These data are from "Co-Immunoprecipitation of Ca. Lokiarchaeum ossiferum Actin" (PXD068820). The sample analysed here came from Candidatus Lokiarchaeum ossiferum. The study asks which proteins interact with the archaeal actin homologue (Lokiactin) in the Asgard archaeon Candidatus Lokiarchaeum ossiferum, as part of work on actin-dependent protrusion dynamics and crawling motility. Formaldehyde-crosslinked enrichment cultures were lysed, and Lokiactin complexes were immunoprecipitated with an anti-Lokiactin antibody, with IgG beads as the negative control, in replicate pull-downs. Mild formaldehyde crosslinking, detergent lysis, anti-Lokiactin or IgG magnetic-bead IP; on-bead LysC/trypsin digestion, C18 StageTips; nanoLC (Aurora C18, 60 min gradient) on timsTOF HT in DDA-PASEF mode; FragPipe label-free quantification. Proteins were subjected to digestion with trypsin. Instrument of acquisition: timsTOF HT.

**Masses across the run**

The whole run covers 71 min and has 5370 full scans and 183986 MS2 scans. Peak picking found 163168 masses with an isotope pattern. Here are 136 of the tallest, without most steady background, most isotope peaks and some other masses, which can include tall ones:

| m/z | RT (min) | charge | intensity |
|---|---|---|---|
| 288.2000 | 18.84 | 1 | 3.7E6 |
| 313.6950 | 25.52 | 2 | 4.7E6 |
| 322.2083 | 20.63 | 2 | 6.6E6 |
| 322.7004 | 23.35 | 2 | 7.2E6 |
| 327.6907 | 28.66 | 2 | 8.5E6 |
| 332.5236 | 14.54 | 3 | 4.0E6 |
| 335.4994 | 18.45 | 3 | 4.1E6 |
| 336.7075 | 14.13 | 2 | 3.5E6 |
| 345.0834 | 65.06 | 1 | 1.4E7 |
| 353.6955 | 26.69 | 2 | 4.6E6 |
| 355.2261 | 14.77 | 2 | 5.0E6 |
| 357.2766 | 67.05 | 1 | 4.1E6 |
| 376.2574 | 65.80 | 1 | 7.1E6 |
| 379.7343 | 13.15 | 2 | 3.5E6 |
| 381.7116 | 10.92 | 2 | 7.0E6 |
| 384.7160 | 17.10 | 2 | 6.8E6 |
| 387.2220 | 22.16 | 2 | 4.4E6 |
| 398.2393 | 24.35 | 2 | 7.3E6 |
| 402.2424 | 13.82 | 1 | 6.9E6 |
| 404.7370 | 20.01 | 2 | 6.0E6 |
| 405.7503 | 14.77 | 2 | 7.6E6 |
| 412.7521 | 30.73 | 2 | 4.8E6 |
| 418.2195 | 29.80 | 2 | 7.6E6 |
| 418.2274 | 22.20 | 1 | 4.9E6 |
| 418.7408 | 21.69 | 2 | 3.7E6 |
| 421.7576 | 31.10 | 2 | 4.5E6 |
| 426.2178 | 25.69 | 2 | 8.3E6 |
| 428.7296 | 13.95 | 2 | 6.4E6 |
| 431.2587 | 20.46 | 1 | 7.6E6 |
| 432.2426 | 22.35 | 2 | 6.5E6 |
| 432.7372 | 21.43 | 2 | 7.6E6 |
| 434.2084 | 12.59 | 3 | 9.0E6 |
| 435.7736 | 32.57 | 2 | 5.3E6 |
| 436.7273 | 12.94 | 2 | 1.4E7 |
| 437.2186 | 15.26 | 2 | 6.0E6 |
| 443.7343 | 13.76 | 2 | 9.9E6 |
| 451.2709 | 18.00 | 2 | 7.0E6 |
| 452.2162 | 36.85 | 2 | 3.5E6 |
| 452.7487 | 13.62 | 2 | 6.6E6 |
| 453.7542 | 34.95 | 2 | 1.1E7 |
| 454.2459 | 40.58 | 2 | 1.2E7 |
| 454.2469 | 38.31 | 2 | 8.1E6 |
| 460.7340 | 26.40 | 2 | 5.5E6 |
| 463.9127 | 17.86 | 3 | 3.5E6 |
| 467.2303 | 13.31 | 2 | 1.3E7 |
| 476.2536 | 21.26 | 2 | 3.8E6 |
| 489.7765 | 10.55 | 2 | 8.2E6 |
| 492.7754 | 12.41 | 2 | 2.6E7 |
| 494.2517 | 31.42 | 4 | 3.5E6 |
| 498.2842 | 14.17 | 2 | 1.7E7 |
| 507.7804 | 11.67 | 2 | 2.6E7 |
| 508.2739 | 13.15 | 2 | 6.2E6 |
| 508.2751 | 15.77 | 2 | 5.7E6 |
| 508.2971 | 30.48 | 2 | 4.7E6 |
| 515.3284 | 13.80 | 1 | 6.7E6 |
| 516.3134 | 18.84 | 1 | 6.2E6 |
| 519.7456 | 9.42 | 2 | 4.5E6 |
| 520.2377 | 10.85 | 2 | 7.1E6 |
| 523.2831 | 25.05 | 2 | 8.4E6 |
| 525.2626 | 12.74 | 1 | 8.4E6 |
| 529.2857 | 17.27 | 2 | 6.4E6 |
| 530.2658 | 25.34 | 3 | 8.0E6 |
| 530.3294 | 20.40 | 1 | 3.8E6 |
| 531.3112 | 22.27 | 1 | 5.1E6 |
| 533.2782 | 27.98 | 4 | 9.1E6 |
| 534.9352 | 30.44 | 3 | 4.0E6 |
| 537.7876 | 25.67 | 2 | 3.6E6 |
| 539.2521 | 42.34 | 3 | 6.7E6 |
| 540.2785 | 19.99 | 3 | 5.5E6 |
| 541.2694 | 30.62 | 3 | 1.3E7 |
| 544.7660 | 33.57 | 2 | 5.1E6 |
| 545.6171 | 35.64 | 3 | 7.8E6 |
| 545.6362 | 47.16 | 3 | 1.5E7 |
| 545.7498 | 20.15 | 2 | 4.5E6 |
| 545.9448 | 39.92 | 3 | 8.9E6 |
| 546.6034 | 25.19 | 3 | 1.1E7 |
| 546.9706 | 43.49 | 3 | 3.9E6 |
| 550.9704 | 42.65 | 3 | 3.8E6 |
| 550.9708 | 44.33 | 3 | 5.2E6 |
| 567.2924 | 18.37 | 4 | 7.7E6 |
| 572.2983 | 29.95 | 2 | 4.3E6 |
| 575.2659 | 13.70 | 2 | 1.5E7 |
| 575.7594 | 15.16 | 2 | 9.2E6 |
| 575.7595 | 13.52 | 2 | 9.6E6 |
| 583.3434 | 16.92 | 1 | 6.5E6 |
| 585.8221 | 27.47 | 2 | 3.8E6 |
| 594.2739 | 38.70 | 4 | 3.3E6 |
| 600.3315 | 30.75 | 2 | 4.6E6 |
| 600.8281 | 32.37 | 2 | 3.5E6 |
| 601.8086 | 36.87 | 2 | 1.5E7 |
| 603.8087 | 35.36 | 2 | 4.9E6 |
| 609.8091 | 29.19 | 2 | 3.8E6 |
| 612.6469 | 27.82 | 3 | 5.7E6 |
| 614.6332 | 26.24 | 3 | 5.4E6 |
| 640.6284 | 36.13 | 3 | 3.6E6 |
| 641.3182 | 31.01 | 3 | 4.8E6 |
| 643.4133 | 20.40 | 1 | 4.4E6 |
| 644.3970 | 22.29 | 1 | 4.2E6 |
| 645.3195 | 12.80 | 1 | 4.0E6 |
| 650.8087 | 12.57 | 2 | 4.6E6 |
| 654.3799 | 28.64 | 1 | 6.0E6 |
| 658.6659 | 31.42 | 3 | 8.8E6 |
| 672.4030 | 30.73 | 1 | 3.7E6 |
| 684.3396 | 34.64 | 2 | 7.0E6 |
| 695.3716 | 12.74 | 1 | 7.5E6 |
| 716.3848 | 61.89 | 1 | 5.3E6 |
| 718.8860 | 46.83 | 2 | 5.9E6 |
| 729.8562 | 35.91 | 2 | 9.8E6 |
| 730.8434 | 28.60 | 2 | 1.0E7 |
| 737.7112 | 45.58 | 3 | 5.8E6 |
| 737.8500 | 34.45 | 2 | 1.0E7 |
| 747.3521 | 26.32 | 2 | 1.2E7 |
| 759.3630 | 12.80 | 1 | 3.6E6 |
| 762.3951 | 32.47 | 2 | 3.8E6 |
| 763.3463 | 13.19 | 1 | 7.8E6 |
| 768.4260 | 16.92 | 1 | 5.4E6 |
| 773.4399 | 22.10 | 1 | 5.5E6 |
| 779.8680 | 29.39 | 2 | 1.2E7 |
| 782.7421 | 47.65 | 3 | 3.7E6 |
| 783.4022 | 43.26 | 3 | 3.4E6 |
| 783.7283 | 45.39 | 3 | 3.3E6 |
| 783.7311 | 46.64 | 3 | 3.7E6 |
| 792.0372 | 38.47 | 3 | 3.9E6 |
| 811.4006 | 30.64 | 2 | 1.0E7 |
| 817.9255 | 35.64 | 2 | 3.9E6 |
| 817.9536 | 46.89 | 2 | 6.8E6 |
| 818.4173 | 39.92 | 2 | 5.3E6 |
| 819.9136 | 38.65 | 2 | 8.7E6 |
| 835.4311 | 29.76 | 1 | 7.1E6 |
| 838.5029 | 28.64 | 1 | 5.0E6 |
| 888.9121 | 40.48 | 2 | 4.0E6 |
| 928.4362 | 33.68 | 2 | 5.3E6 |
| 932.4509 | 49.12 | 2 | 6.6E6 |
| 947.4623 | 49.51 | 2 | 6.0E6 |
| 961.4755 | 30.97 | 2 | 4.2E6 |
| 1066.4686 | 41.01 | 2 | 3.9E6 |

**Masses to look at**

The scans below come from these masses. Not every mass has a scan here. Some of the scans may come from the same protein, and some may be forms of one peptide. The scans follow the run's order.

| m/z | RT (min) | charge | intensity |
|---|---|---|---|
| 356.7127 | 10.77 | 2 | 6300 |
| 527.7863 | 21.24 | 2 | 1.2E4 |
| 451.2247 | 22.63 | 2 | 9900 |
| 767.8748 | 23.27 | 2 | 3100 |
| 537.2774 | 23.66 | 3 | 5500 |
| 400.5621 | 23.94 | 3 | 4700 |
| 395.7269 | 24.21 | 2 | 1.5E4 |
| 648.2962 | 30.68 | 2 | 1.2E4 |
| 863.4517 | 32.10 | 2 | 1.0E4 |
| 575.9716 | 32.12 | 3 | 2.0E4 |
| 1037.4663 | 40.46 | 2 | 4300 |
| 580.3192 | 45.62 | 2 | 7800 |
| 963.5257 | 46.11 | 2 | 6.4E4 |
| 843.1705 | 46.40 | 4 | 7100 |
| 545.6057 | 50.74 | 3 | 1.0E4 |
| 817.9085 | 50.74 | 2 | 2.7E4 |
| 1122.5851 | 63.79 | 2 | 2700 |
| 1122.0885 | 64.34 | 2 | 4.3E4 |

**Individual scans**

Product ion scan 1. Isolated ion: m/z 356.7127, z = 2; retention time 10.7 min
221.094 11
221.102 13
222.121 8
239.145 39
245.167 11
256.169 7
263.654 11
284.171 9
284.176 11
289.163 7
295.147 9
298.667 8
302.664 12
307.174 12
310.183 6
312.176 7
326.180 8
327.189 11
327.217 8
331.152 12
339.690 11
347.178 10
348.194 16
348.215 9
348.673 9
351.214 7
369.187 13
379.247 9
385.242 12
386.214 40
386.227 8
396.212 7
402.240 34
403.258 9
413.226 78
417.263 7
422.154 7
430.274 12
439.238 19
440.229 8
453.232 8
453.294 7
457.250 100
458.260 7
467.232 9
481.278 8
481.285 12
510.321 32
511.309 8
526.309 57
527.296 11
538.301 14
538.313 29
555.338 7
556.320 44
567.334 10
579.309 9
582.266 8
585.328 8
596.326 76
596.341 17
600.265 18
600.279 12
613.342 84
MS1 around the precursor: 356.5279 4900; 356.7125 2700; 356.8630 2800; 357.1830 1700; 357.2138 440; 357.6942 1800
Peak identities: y(3) +GGR at 289.163, y(4) +P at 386.214, y(5) +A at 457.250, y(6) +R at 613.342, b(3) +VRA at 327.217, b(5) +PG at 481.285, b(6) +G at 538.313, y(4)-NH3 at 369.187, y(5)-NH3 at 440.229, y(6)-NH3 at 596.326, y(6)-NH3++ at 298.667, b(3)-NH3 at 310.183, a(5) at 453.294, parent-NH3++ at 348.194
Suggested sequence: VRAPGGR, probability 99%
Source protein: Small ribosomal subunit protein uS11 (rps11, A0ABY6HZG0)

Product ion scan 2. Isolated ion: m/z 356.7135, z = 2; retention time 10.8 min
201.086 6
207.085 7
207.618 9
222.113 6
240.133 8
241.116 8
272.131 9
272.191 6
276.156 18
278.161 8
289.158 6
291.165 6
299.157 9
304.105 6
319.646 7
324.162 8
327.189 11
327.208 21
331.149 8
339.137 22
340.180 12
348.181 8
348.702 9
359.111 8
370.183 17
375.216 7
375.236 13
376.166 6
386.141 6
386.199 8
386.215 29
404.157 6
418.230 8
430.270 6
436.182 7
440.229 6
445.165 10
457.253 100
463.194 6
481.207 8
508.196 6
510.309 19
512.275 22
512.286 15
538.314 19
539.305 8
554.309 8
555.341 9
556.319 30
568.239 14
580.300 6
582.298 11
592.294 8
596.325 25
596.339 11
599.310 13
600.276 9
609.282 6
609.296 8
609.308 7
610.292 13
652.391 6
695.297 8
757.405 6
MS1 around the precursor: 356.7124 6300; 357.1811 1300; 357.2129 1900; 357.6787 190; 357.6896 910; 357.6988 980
Same precursor as scan 1 and at about the same time. Shared peaks include scan 1's b(3), b(6), y(3), y(4) and y(5).
Peak identities: y(3) +GGR at 289.158, y(4) +P at 386.215, y(5) +A at 457.253, b(3) +VRA at 327.208, b(6) +PGG at 538.314, y(3)-NH3 at 272.131, y(5)-NH3 at 440.229, y(6)-NH3 at 596.325
Suggested sequence: VRAPGGR, probability 95%
Source protein: Small ribosomal subunit protein uS11 (rps11, A0ABY6HZG0)

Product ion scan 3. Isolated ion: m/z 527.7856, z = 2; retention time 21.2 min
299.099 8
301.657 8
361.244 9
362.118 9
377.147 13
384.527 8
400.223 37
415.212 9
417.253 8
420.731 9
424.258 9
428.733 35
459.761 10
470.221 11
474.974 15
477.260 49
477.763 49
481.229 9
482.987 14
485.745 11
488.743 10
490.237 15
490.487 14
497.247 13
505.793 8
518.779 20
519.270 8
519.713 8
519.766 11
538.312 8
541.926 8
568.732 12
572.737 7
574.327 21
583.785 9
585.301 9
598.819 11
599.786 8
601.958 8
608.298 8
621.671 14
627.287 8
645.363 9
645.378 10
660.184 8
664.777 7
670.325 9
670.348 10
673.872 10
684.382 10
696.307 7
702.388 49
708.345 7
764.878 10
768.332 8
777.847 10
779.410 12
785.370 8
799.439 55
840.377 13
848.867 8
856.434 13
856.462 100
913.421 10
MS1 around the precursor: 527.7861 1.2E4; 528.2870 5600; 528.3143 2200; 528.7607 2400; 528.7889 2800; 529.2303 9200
Peak identities: y(5) at 574.327, y(6) +A at 645.363, y(7) +G at 702.388, y(8) +P at 799.439, y(8)++ at 400.223, y(9) +G at 856.462, y(9)++ at 428.733, y(10)++ +P at 477.260, y(7)-H2O at 684.382, parent-H2O++ at 518.779, parent-NH3++ at 519.270, y(10)++ isotope at 477.763
Suggested sequence: TPGPGAQSAIR, probability 99%
Source protein: Small ribosomal subunit protein uS11 (rps11, A0ABY6HZG0)

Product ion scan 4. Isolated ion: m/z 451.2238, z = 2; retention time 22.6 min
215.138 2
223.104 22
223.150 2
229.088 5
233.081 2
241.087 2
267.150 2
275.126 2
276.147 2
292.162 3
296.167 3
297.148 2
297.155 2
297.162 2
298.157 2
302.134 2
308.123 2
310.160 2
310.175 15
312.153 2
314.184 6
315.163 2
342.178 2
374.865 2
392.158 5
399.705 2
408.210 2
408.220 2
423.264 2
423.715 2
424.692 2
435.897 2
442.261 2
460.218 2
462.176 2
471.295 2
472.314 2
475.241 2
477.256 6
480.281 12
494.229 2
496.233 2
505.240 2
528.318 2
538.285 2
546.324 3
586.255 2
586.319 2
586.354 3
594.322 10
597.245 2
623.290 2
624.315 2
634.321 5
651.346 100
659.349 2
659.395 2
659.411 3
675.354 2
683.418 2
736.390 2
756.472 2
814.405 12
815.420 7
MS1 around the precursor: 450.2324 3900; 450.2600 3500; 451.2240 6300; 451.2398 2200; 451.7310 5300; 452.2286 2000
Peak identities: y(2) +YK at 310.175, y(3) +I at 423.264, y(4) +G at 480.281, y(5) +N at 594.322, y(6) +G at 651.346, y(7) +Y at 814.405, b(3) +SYG at 308.123, y(6)-NH3 at 634.321, a(2) at 223.104, int. GNGI at 342.178, int. YGNG at 392.158
Suggested sequence: SYGNGIYK, probability 99%
Source protein: Ketoisovalerate oxidoreductase subunit VorA (NEF87_002289, A0ABY6HU73)

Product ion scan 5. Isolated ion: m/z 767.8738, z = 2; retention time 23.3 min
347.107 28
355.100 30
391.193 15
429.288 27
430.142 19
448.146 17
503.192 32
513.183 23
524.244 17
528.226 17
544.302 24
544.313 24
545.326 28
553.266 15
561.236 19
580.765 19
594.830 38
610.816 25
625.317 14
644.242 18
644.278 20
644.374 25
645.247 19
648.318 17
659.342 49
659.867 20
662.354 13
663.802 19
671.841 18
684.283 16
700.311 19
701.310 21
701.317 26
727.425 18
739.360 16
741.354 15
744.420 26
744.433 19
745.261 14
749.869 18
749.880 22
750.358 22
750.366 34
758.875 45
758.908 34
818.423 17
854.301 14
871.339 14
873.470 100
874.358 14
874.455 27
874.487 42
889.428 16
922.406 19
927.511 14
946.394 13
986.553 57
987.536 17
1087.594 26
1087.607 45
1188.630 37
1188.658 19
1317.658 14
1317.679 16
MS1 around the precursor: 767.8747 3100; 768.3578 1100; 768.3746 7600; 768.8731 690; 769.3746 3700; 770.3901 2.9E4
Peak identities: y(4) at 429.288, y(5) +D at 544.313, y(7) +TV at 744.420, y(8) +E at 873.470, y(9) +I at 986.553, y(10) +T at 1087.594, y(10)++ at 544.302, y(11) +T at 1188.658, y(11)++ at 594.830, y(12) +E at 1317.679, y(12)++ at 659.342, y(13)++ +C(+57.02) at 739.360, b(3) +GC(+57.02)E at 347.107, b(4) +T at 448.146, b(4)-H2O at 430.142, b(6)-H2O at 644.278, b(8)-H2O at 874.358, parent-H2O++ at 758.875
Suggested sequence: GC(+57.02)ETTIETVDGPKK, probability 99%
Source protein: Chaperone protein DnaJ (NEF87_001380, A0ABY6HNV9)

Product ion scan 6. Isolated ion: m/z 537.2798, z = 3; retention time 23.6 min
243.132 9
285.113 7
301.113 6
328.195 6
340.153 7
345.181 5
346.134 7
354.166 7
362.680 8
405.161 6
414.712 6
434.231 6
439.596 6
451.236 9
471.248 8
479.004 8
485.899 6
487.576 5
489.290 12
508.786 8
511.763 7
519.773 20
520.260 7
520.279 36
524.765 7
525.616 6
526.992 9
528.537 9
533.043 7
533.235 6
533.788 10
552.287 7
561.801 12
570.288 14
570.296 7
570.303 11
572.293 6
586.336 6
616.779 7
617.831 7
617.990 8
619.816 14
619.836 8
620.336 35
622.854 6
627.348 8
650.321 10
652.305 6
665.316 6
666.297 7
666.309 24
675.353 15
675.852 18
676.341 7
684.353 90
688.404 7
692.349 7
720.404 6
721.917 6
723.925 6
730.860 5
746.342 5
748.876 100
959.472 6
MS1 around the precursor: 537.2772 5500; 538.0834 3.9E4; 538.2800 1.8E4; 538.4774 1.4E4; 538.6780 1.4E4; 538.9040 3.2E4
Peak identities: y(4) at 489.290, y(7)++ +SHD at 414.712, y(9)++ +PI at 519.773, y(10)++ +T at 570.296, y(11)++ +V at 619.836, y(12)++ +E at 684.353, y(13)++ +E at 748.876, b(2) +IE at 243.132, b(4) +EV at 471.248, b(5) +T at 572.293, y(6)-NH3++ at 362.680, y(12)-H2O++ at 675.353, y(12)-NH3++ at 675.852, b(3)-H2O at 354.166
Suggested sequence: IEEVTPISHDGTRR, probability 99%
Source protein: Small ribosomal subunit protein uS11 (rps11, A0ABY6HZG0)

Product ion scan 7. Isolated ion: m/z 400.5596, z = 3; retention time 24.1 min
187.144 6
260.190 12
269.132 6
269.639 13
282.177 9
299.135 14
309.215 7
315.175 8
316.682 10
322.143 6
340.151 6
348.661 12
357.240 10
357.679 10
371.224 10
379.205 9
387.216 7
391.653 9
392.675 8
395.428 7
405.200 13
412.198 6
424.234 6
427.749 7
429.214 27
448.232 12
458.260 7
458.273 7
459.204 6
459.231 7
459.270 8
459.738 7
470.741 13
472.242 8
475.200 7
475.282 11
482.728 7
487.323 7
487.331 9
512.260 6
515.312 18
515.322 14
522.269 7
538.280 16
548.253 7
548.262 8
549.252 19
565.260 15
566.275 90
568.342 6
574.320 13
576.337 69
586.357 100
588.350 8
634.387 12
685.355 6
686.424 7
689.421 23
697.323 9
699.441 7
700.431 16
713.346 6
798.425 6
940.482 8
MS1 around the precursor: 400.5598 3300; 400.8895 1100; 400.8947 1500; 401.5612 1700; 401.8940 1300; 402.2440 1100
Peak identities: y(4) at 487.323, y(5) +F at 634.387, b(3) +TRG at 315.175, b(4) +N at 429.214, b(5) +H at 566.275, b(6) +F at 713.346, b(8) +IN at 940.482, b(8)++ at 470.741, b(4)-NH3 at 412.198, b(5)-H2O at 548.262, b(5)-NH3 at 549.252, b(6)-NH3++ at 348.661, b(7)-NH3++ at 405.200, a(5) at 538.280, int. NHFI at 512.260
Suggested sequence: TRGNHFINIK, probability 98%
Source protein: Chaperone protein DnaJ (NEF87_001380, A0ABY6HNV9)

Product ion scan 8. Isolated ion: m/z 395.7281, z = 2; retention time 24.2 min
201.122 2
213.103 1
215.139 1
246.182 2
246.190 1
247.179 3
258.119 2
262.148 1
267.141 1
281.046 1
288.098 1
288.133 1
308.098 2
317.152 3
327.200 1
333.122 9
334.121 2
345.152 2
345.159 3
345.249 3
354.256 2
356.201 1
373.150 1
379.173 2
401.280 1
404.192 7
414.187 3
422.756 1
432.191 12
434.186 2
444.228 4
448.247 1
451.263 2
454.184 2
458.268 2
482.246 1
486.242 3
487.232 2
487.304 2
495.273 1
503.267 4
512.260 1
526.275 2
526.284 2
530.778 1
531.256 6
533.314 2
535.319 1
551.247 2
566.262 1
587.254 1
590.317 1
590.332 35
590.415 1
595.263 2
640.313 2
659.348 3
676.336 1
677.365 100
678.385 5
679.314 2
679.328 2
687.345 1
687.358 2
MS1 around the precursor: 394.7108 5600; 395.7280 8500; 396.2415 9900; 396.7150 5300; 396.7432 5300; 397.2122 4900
Peak identities: y(2) +VK at 246.182, y(3) +V at 345.249, y(5) +GM at 533.314, y(6) +G at 590.332, y(7) +S at 677.365, b(2) +IS at 201.122, y(7)-H2O at 659.348, int. SGGM at 333.122, int. GGMV at 345.159
Suggested sequence: ISGGMVVK, probability 99%
Source protein: Small ribosomal subunit protein uS11 (rps11, A0ABY6HZG0)

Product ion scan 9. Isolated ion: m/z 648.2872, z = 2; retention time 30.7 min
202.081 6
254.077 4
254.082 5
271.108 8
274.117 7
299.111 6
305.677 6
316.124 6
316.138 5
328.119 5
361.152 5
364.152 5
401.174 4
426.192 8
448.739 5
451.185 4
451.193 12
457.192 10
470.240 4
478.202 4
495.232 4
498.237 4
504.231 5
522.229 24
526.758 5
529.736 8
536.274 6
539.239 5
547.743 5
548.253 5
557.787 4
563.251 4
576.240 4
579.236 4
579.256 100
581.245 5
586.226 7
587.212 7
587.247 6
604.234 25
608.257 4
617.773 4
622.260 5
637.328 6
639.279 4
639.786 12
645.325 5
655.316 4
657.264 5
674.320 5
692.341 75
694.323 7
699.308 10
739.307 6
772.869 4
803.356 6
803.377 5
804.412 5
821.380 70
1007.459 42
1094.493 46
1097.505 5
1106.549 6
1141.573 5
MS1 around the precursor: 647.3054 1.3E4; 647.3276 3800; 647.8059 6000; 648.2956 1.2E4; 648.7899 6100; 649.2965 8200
Peak identities: y(4) at 451.193, y(5) +A at 522.229, y(6) +G at 579.256, y(7) +L at 692.341, y(8) +E at 821.380, y(9) +W at 1007.459, y(9)++ at 504.231, y(10) +S at 1094.493, y(10)++ at 547.743, b(2) +NS at 202.081, b(5) +SWE at 604.234, y(7)-H2O at 674.320, y(8)-H2O at 803.377, y(9)-H2O++ at 495.232, y(10)-NH3++ at 539.239, b(3)-H2O at 271.108, b(5)-H2O at 586.226, b(5)-NH3 at 587.212, b(6)-H2O at 699.308, a(5) at 576.240, parent-H2O++ at 639.279, parent-NH3++ at 639.786, int. SW at 274.117, int. SSW at 361.152
Suggested sequence: NSSWELGASC(+57.02)GK, probability 99%
Source protein: 50S ribosomal protein L30e (NEF87_001571, A0ABY6HRV4)

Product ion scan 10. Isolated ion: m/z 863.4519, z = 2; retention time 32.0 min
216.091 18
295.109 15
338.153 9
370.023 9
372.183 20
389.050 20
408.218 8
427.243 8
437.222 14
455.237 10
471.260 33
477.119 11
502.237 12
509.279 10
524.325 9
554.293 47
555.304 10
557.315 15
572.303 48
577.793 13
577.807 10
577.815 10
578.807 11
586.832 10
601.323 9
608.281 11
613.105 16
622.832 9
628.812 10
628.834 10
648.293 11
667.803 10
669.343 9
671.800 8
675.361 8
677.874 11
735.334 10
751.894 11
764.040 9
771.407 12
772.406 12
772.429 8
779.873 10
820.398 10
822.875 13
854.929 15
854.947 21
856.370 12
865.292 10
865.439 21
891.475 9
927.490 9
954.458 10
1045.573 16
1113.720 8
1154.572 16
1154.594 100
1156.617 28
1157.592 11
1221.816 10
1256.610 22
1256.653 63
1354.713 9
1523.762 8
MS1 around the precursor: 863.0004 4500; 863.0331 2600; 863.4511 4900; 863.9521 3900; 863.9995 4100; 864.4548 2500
Peak identities: y(7) at 772.429, y(11) at 1154.594, y(11)++ at 577.807, y(13) +VT at 1354.713, y(13)++ at 677.874, b(4) at 372.183, b(5) +V at 471.260, b(6) +T at 572.303, b(7) +P at 669.343, b(10) +PGM at 954.458, b(6)-H2O at 554.293, parent-NH3++ at 854.929
Suggested sequence: SVNAVTPPGMSVRPEGK, probability 90%
Source protein: Ketoisovalerate oxidoreductase subunit VorA (NEF87_002289, A0ABY6HU73)

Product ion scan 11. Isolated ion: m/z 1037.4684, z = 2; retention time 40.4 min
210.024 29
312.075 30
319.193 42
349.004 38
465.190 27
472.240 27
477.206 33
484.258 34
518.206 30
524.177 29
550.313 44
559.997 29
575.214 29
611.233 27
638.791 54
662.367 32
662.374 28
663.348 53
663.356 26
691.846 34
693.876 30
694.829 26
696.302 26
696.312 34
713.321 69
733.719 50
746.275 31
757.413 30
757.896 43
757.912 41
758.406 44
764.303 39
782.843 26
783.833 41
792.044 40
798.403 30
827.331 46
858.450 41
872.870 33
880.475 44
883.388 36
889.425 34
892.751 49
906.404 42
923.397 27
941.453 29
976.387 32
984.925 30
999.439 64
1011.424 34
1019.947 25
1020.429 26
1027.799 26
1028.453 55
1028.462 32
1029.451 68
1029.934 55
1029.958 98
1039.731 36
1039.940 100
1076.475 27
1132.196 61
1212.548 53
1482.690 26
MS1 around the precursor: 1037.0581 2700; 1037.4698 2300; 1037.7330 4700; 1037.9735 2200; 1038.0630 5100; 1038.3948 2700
Peak identities: y(3) +ATK at 319.193, y(8) at 999.439, y(11) +GGV at 1212.548, y(14) +NGV at 1482.690, b(4) at 477.206, y(17)-NH3++ at 883.388, b(7)-NH3 at 746.275, parent-H2O++ at 1028.453
Suggested sequence: QYANDNGVGGVWTYDDATK, probability 40%

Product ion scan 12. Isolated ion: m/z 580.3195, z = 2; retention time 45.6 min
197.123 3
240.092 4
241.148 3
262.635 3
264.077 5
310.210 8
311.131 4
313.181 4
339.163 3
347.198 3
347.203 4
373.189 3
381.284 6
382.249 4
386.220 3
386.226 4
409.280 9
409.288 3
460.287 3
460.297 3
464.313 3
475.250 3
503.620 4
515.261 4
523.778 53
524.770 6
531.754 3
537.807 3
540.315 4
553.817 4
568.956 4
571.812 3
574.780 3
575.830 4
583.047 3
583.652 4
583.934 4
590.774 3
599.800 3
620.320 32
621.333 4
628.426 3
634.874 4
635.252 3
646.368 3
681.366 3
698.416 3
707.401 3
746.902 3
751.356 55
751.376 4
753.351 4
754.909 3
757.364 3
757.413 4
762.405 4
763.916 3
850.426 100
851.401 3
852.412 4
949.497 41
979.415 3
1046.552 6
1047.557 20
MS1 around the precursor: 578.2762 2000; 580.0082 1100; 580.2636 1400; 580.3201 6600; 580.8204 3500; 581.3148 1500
Peak identities: y(3) +ATR at 347.203, y(4) +I at 460.287, y(5) +C(+57.02) at 620.320, y(6) +M at 751.356, y(7) +V at 850.426, y(8) +V at 949.497, y(8)++ at 475.250, y(9) +P at 1046.552, y(9)++ at 523.778, b(3) +LPV at 310.210, b(4) +V at 409.280, b(5) +M at 540.315, y(9)-NH3++ at 515.261, a(4) at 381.284, parent-NH3++ at 571.812
Suggested sequence: LPVVMC(+57.02)IATR, probability 99%
Source protein: Ketoisovalerate oxidoreductase subunit VorA (NEF87_002289, A0ABY6HU73)

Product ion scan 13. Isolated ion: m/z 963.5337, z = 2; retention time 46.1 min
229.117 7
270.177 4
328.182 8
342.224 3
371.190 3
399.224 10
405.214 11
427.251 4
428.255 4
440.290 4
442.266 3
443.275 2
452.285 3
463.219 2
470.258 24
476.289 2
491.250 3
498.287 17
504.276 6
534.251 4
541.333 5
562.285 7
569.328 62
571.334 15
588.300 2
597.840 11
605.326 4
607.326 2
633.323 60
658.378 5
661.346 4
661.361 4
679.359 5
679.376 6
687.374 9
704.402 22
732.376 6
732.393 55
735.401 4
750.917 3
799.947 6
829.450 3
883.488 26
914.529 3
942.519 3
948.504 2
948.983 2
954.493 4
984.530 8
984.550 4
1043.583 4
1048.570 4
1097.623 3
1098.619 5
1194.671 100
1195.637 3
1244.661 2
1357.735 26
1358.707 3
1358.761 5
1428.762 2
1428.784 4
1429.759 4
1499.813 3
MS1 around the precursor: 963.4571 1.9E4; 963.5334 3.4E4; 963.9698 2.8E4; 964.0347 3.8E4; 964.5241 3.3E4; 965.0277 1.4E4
Peak identities: y(5) at 571.334, y(6) +S at 658.378, y(8) +PQ at 883.488, y(9) +T at 984.530, y(10) +I at 1097.623, y(11) +P at 1194.671, y(11)++ at 597.840, y(12) +Y at 1357.735, y(12)++ at 679.376, y(13) +A at 1428.784, y(14) +A at 1499.813, y(15)++ +V at 799.947, b(2) +VE at 229.117, b(3) +V at 328.182, b(4) +V at 427.251, b(5) +A at 498.287, b(6) +A at 569.328, b(7) +Y at 732.393, b(8) +P at 829.450, b(9) +I at 942.519, b(10) +T at 1043.583, a(6) at 541.333, a(7) at 704.402, a(9) at 914.529, int. EVVA at 399.224, int. VAAY at 405.214
Suggested sequence: VEVVAAYPITPQSPVVEK, probability 99%
Source protein: Ketoisovalerate oxidoreductase subunit VorA (NEF87_002289, A0ABY6HU73)

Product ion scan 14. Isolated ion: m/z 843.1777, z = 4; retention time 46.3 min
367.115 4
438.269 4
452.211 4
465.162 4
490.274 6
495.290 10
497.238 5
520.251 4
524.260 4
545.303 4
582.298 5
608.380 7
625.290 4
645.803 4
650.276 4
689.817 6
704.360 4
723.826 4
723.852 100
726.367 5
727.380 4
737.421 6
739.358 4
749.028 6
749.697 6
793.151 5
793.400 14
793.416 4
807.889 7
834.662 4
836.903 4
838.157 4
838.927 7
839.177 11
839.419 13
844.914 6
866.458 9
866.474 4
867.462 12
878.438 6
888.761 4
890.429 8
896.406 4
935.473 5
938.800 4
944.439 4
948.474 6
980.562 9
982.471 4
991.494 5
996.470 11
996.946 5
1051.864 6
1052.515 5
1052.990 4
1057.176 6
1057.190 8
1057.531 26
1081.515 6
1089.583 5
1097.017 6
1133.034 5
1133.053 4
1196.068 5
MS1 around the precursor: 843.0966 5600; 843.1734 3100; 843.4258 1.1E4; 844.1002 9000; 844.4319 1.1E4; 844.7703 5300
Peak identities: y(3) +YKK at 438.269, y(4) +G at 495.290, y(5) +L at 608.380, y(6) +E at 737.421, y(7) +E at 866.458, y(8)++ +L at 490.274, y(19)+++ at 726.367, y(28)+++ at 1057.190, b(13)++ at 689.817, b(14)++ +V at 739.358, b(15)++ +H at 807.889, b(18)++ +TEF at 996.470, b(19)++ +I at 1052.990, b(20)++ +G at 1081.515, b(22)++ +TQ at 1196.068, b(24)+++ +LE at 878.438, y(9)-H2O at 1089.583, y(9)-H2O++ at 545.303, parent-NH3++++ at 838.927, parent-NH3++++ isotope at 839.177, y(28)+++ isotope at 1057.531
Suggested sequence: SIAEQGNHDIQANVHTEFIGTQLEELGYKK, probability 90%
Source protein: Ketoisovalerate oxidoreductase subunit VorA (NEF87_002289, A0ABY6HU73)

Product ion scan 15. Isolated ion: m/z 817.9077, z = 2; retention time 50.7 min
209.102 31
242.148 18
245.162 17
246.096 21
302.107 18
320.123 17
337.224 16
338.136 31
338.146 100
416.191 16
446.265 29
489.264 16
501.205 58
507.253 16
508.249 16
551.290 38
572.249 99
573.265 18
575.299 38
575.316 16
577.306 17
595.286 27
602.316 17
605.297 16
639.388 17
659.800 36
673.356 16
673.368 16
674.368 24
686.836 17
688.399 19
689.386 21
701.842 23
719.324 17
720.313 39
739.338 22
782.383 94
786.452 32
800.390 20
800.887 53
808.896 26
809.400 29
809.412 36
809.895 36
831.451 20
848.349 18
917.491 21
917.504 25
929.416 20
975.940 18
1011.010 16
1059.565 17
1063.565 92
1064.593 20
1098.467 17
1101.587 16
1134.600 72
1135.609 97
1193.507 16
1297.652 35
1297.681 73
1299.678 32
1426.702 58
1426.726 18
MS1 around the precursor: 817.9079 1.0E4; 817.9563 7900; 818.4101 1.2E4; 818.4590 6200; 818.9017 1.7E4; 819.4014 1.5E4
Peak identities: y(4) at 446.265, y(5) +E at 575.299, y(6) +I at 688.399, y(9) +FEV at 1063.565, y(10) +A at 1134.600, y(11) +Y at 1297.681, y(12) +E at 1426.702, y(13)++ +H at 782.383, b(2) +AH at 209.102, b(3) +E at 338.146, b(4) +Y at 501.205, b(5) +A at 572.249, b(6) +F at 719.324, b(7) +E at 848.349, b(10)++ +VIE at 595.286, b(11)++ +E at 659.800, b(8)-H2O at 929.416, parent-H2O++ at 808.896, parent-NH3++ at 809.400, parent-NH3++ isotope at 809.895, y(10) isotope at 1135.609
Suggested sequence: AHEYAFEVIEEVAK, probability 99%
Source protein: Ketoisovalerate oxidoreductase subunit VorA (NEF87_002289, A0ABY6HU73)

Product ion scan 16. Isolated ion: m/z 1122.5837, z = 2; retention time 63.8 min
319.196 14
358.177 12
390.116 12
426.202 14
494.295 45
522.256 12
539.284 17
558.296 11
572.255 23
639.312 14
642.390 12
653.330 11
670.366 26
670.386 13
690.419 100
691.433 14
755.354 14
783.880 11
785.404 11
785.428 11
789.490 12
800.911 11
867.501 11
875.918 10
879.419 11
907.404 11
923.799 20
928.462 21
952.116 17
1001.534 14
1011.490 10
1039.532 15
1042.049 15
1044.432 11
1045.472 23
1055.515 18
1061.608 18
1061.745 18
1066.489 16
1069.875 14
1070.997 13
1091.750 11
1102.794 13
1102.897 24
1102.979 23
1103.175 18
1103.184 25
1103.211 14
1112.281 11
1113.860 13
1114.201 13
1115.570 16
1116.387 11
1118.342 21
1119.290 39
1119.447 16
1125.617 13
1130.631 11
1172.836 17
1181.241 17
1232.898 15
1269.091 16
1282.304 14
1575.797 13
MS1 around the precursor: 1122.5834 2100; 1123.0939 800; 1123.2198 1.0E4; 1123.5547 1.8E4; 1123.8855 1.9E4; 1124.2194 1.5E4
Peak identities: y(4) at 494.295, y(6) +PV at 690.419, y(7) +V at 789.490, b(6) at 670.386, b(7) +N(+0.98) at 785.404, b(4)-H2O at 426.202, b(5)-H2O at 539.284
Suggested sequence: DQISLLN(+0.98)GC(+57.02)LENPVPVFISK, probability 80%
Source protein: 50S ribosomal protein L30e (NEF87_001571, A0ABY6HRV4), if the peptide is right

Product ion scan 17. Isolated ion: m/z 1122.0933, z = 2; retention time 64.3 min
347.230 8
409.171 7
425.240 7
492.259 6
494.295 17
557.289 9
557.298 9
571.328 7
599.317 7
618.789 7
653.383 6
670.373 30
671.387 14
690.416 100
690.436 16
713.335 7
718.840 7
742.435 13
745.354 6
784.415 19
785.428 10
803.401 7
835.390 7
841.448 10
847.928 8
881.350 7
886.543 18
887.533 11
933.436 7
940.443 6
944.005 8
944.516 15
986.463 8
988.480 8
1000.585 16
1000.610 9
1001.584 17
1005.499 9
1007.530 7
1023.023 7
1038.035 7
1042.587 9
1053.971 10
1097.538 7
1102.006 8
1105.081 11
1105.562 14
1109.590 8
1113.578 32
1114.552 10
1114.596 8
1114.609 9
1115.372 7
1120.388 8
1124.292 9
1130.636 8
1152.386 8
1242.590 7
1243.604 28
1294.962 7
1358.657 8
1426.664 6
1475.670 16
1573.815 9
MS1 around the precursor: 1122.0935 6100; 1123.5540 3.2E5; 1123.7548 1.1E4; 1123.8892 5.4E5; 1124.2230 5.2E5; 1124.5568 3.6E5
Peak identities: y(3) +ISK at 347.230, y(4) +F at 494.295, y(6) +PV at 690.416, y(8) +PV at 886.543, y(9) +N at 1000.585, y(14) at 1573.815, y(17)++ +SLL at 944.005, b(5) at 557.289, b(6) +L at 670.373, b(7) +N at 784.415, b(8) +G at 841.448, b(10) +C(+57.02)L at 1114.552, b(11) +E at 1243.604, b(10)-NH3 at 1097.538, parent-NH3++ at 1113.578, y(9) isotope at 1001.584
Suggested sequence: DQISLLNGC(+57.02)LENPVPVFISK, probability 99%
Source protein: 50S ribosomal protein L30e (NEF87_001571, A0ABY6HRV4)

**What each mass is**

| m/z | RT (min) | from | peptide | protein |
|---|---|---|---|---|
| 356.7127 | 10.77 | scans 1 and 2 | VRAPGGR | rps11 |
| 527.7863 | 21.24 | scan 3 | TPGPGAQSAIR | rps11 |
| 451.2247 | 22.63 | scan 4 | SYGNGIYK | Ketoisovalerate oxidoreductase subunit VorA (A0ABY6HU73) |
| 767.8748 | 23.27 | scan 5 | GC(+57.02)ETTIETVDGPKK | Chaperone protein DnaJ (A0ABY6HNV9) |
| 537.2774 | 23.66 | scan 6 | IEEVTPISHDGTRR | rps11 |
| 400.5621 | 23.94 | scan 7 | TRGNHFINIK | Chaperone protein DnaJ (A0ABY6HNV9) |
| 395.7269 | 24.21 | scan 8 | ISGGMVVK | rps11 |
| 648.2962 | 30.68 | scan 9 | NSSWELGASC(+57.02)GK | 50S ribosomal protein L30e (A0ABY6HRV4) |
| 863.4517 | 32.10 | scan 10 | SVNAVTPPGMSVRPEGK | Ketoisovalerate oxidoreductase subunit VorA (A0ABY6HU73) |
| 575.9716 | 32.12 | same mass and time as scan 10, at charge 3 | SVNAVTPPGMSVRPEGK | Ketoisovalerate oxidoreductase subunit VorA (A0ABY6HU73) |
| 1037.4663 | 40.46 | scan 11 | QYANDNGVGGVWTYDDATK (only a guess) | - |
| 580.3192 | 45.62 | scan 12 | LPVVMC(+57.02)IATR | Ketoisovalerate oxidoreductase subunit VorA (A0ABY6HU73) |
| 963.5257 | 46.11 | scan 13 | VEVVAAYPITPQSPVVEK | Ketoisovalerate oxidoreductase subunit VorA (A0ABY6HU73) |
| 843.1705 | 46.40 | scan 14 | SIAEQGNHDIQANVHTEFIGTQLEELGYKK | Ketoisovalerate oxidoreductase subunit VorA (A0ABY6HU73) |
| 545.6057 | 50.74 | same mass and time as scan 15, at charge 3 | AHEYAFEVIEEVAK | Ketoisovalerate oxidoreductase subunit VorA (A0ABY6HU73) |
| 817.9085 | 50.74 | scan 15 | AHEYAFEVIEEVAK | Ketoisovalerate oxidoreductase subunit VorA (A0ABY6HU73) |
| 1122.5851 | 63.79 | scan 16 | DQISLLN(+0.98)GC(+57.02)LENPVPVFISK (uncertain) | 50S ribosomal protein L30e (A0ABY6HRV4), if the peptide is right |
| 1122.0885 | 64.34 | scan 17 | DQISLLNGC(+57.02)LENPVPVFISK | 50S ribosomal protein L30e (A0ABY6HRV4) |

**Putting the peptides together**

- Scans 1, 2, 3, 6 and 8: 4 peptides of Small ribosomal subunit protein uS11 (rps11, A0ABY6HZG0). These scans cover residues 41-48, 82-88, 92-102 and 114-127 of its 136 residues.
- Scans 4, 10, 12, 13, 14 and 15: 6 peptides of Ketoisovalerate oxidoreductase subunit VorA (NEF87_002289, A0ABY6HU73). These scans cover residues 22-39, 101-110, 209-225, 239-252, 261-268 and 385-414 of its 417 residues.
- Scans 5 and 7: 2 peptides of Chaperone protein DnaJ (NEF87_001380, A0ABY6HNV9). These scans cover residues 288-301 and 330-339 of its 363 residues.
- Scans 9 and 17: 2 peptides of 50S ribosomal protein L30e (NEF87_001571, A0ABY6HRV4). These scans cover residues 68-99 of its 121 residues. Scan 16 may belong here too.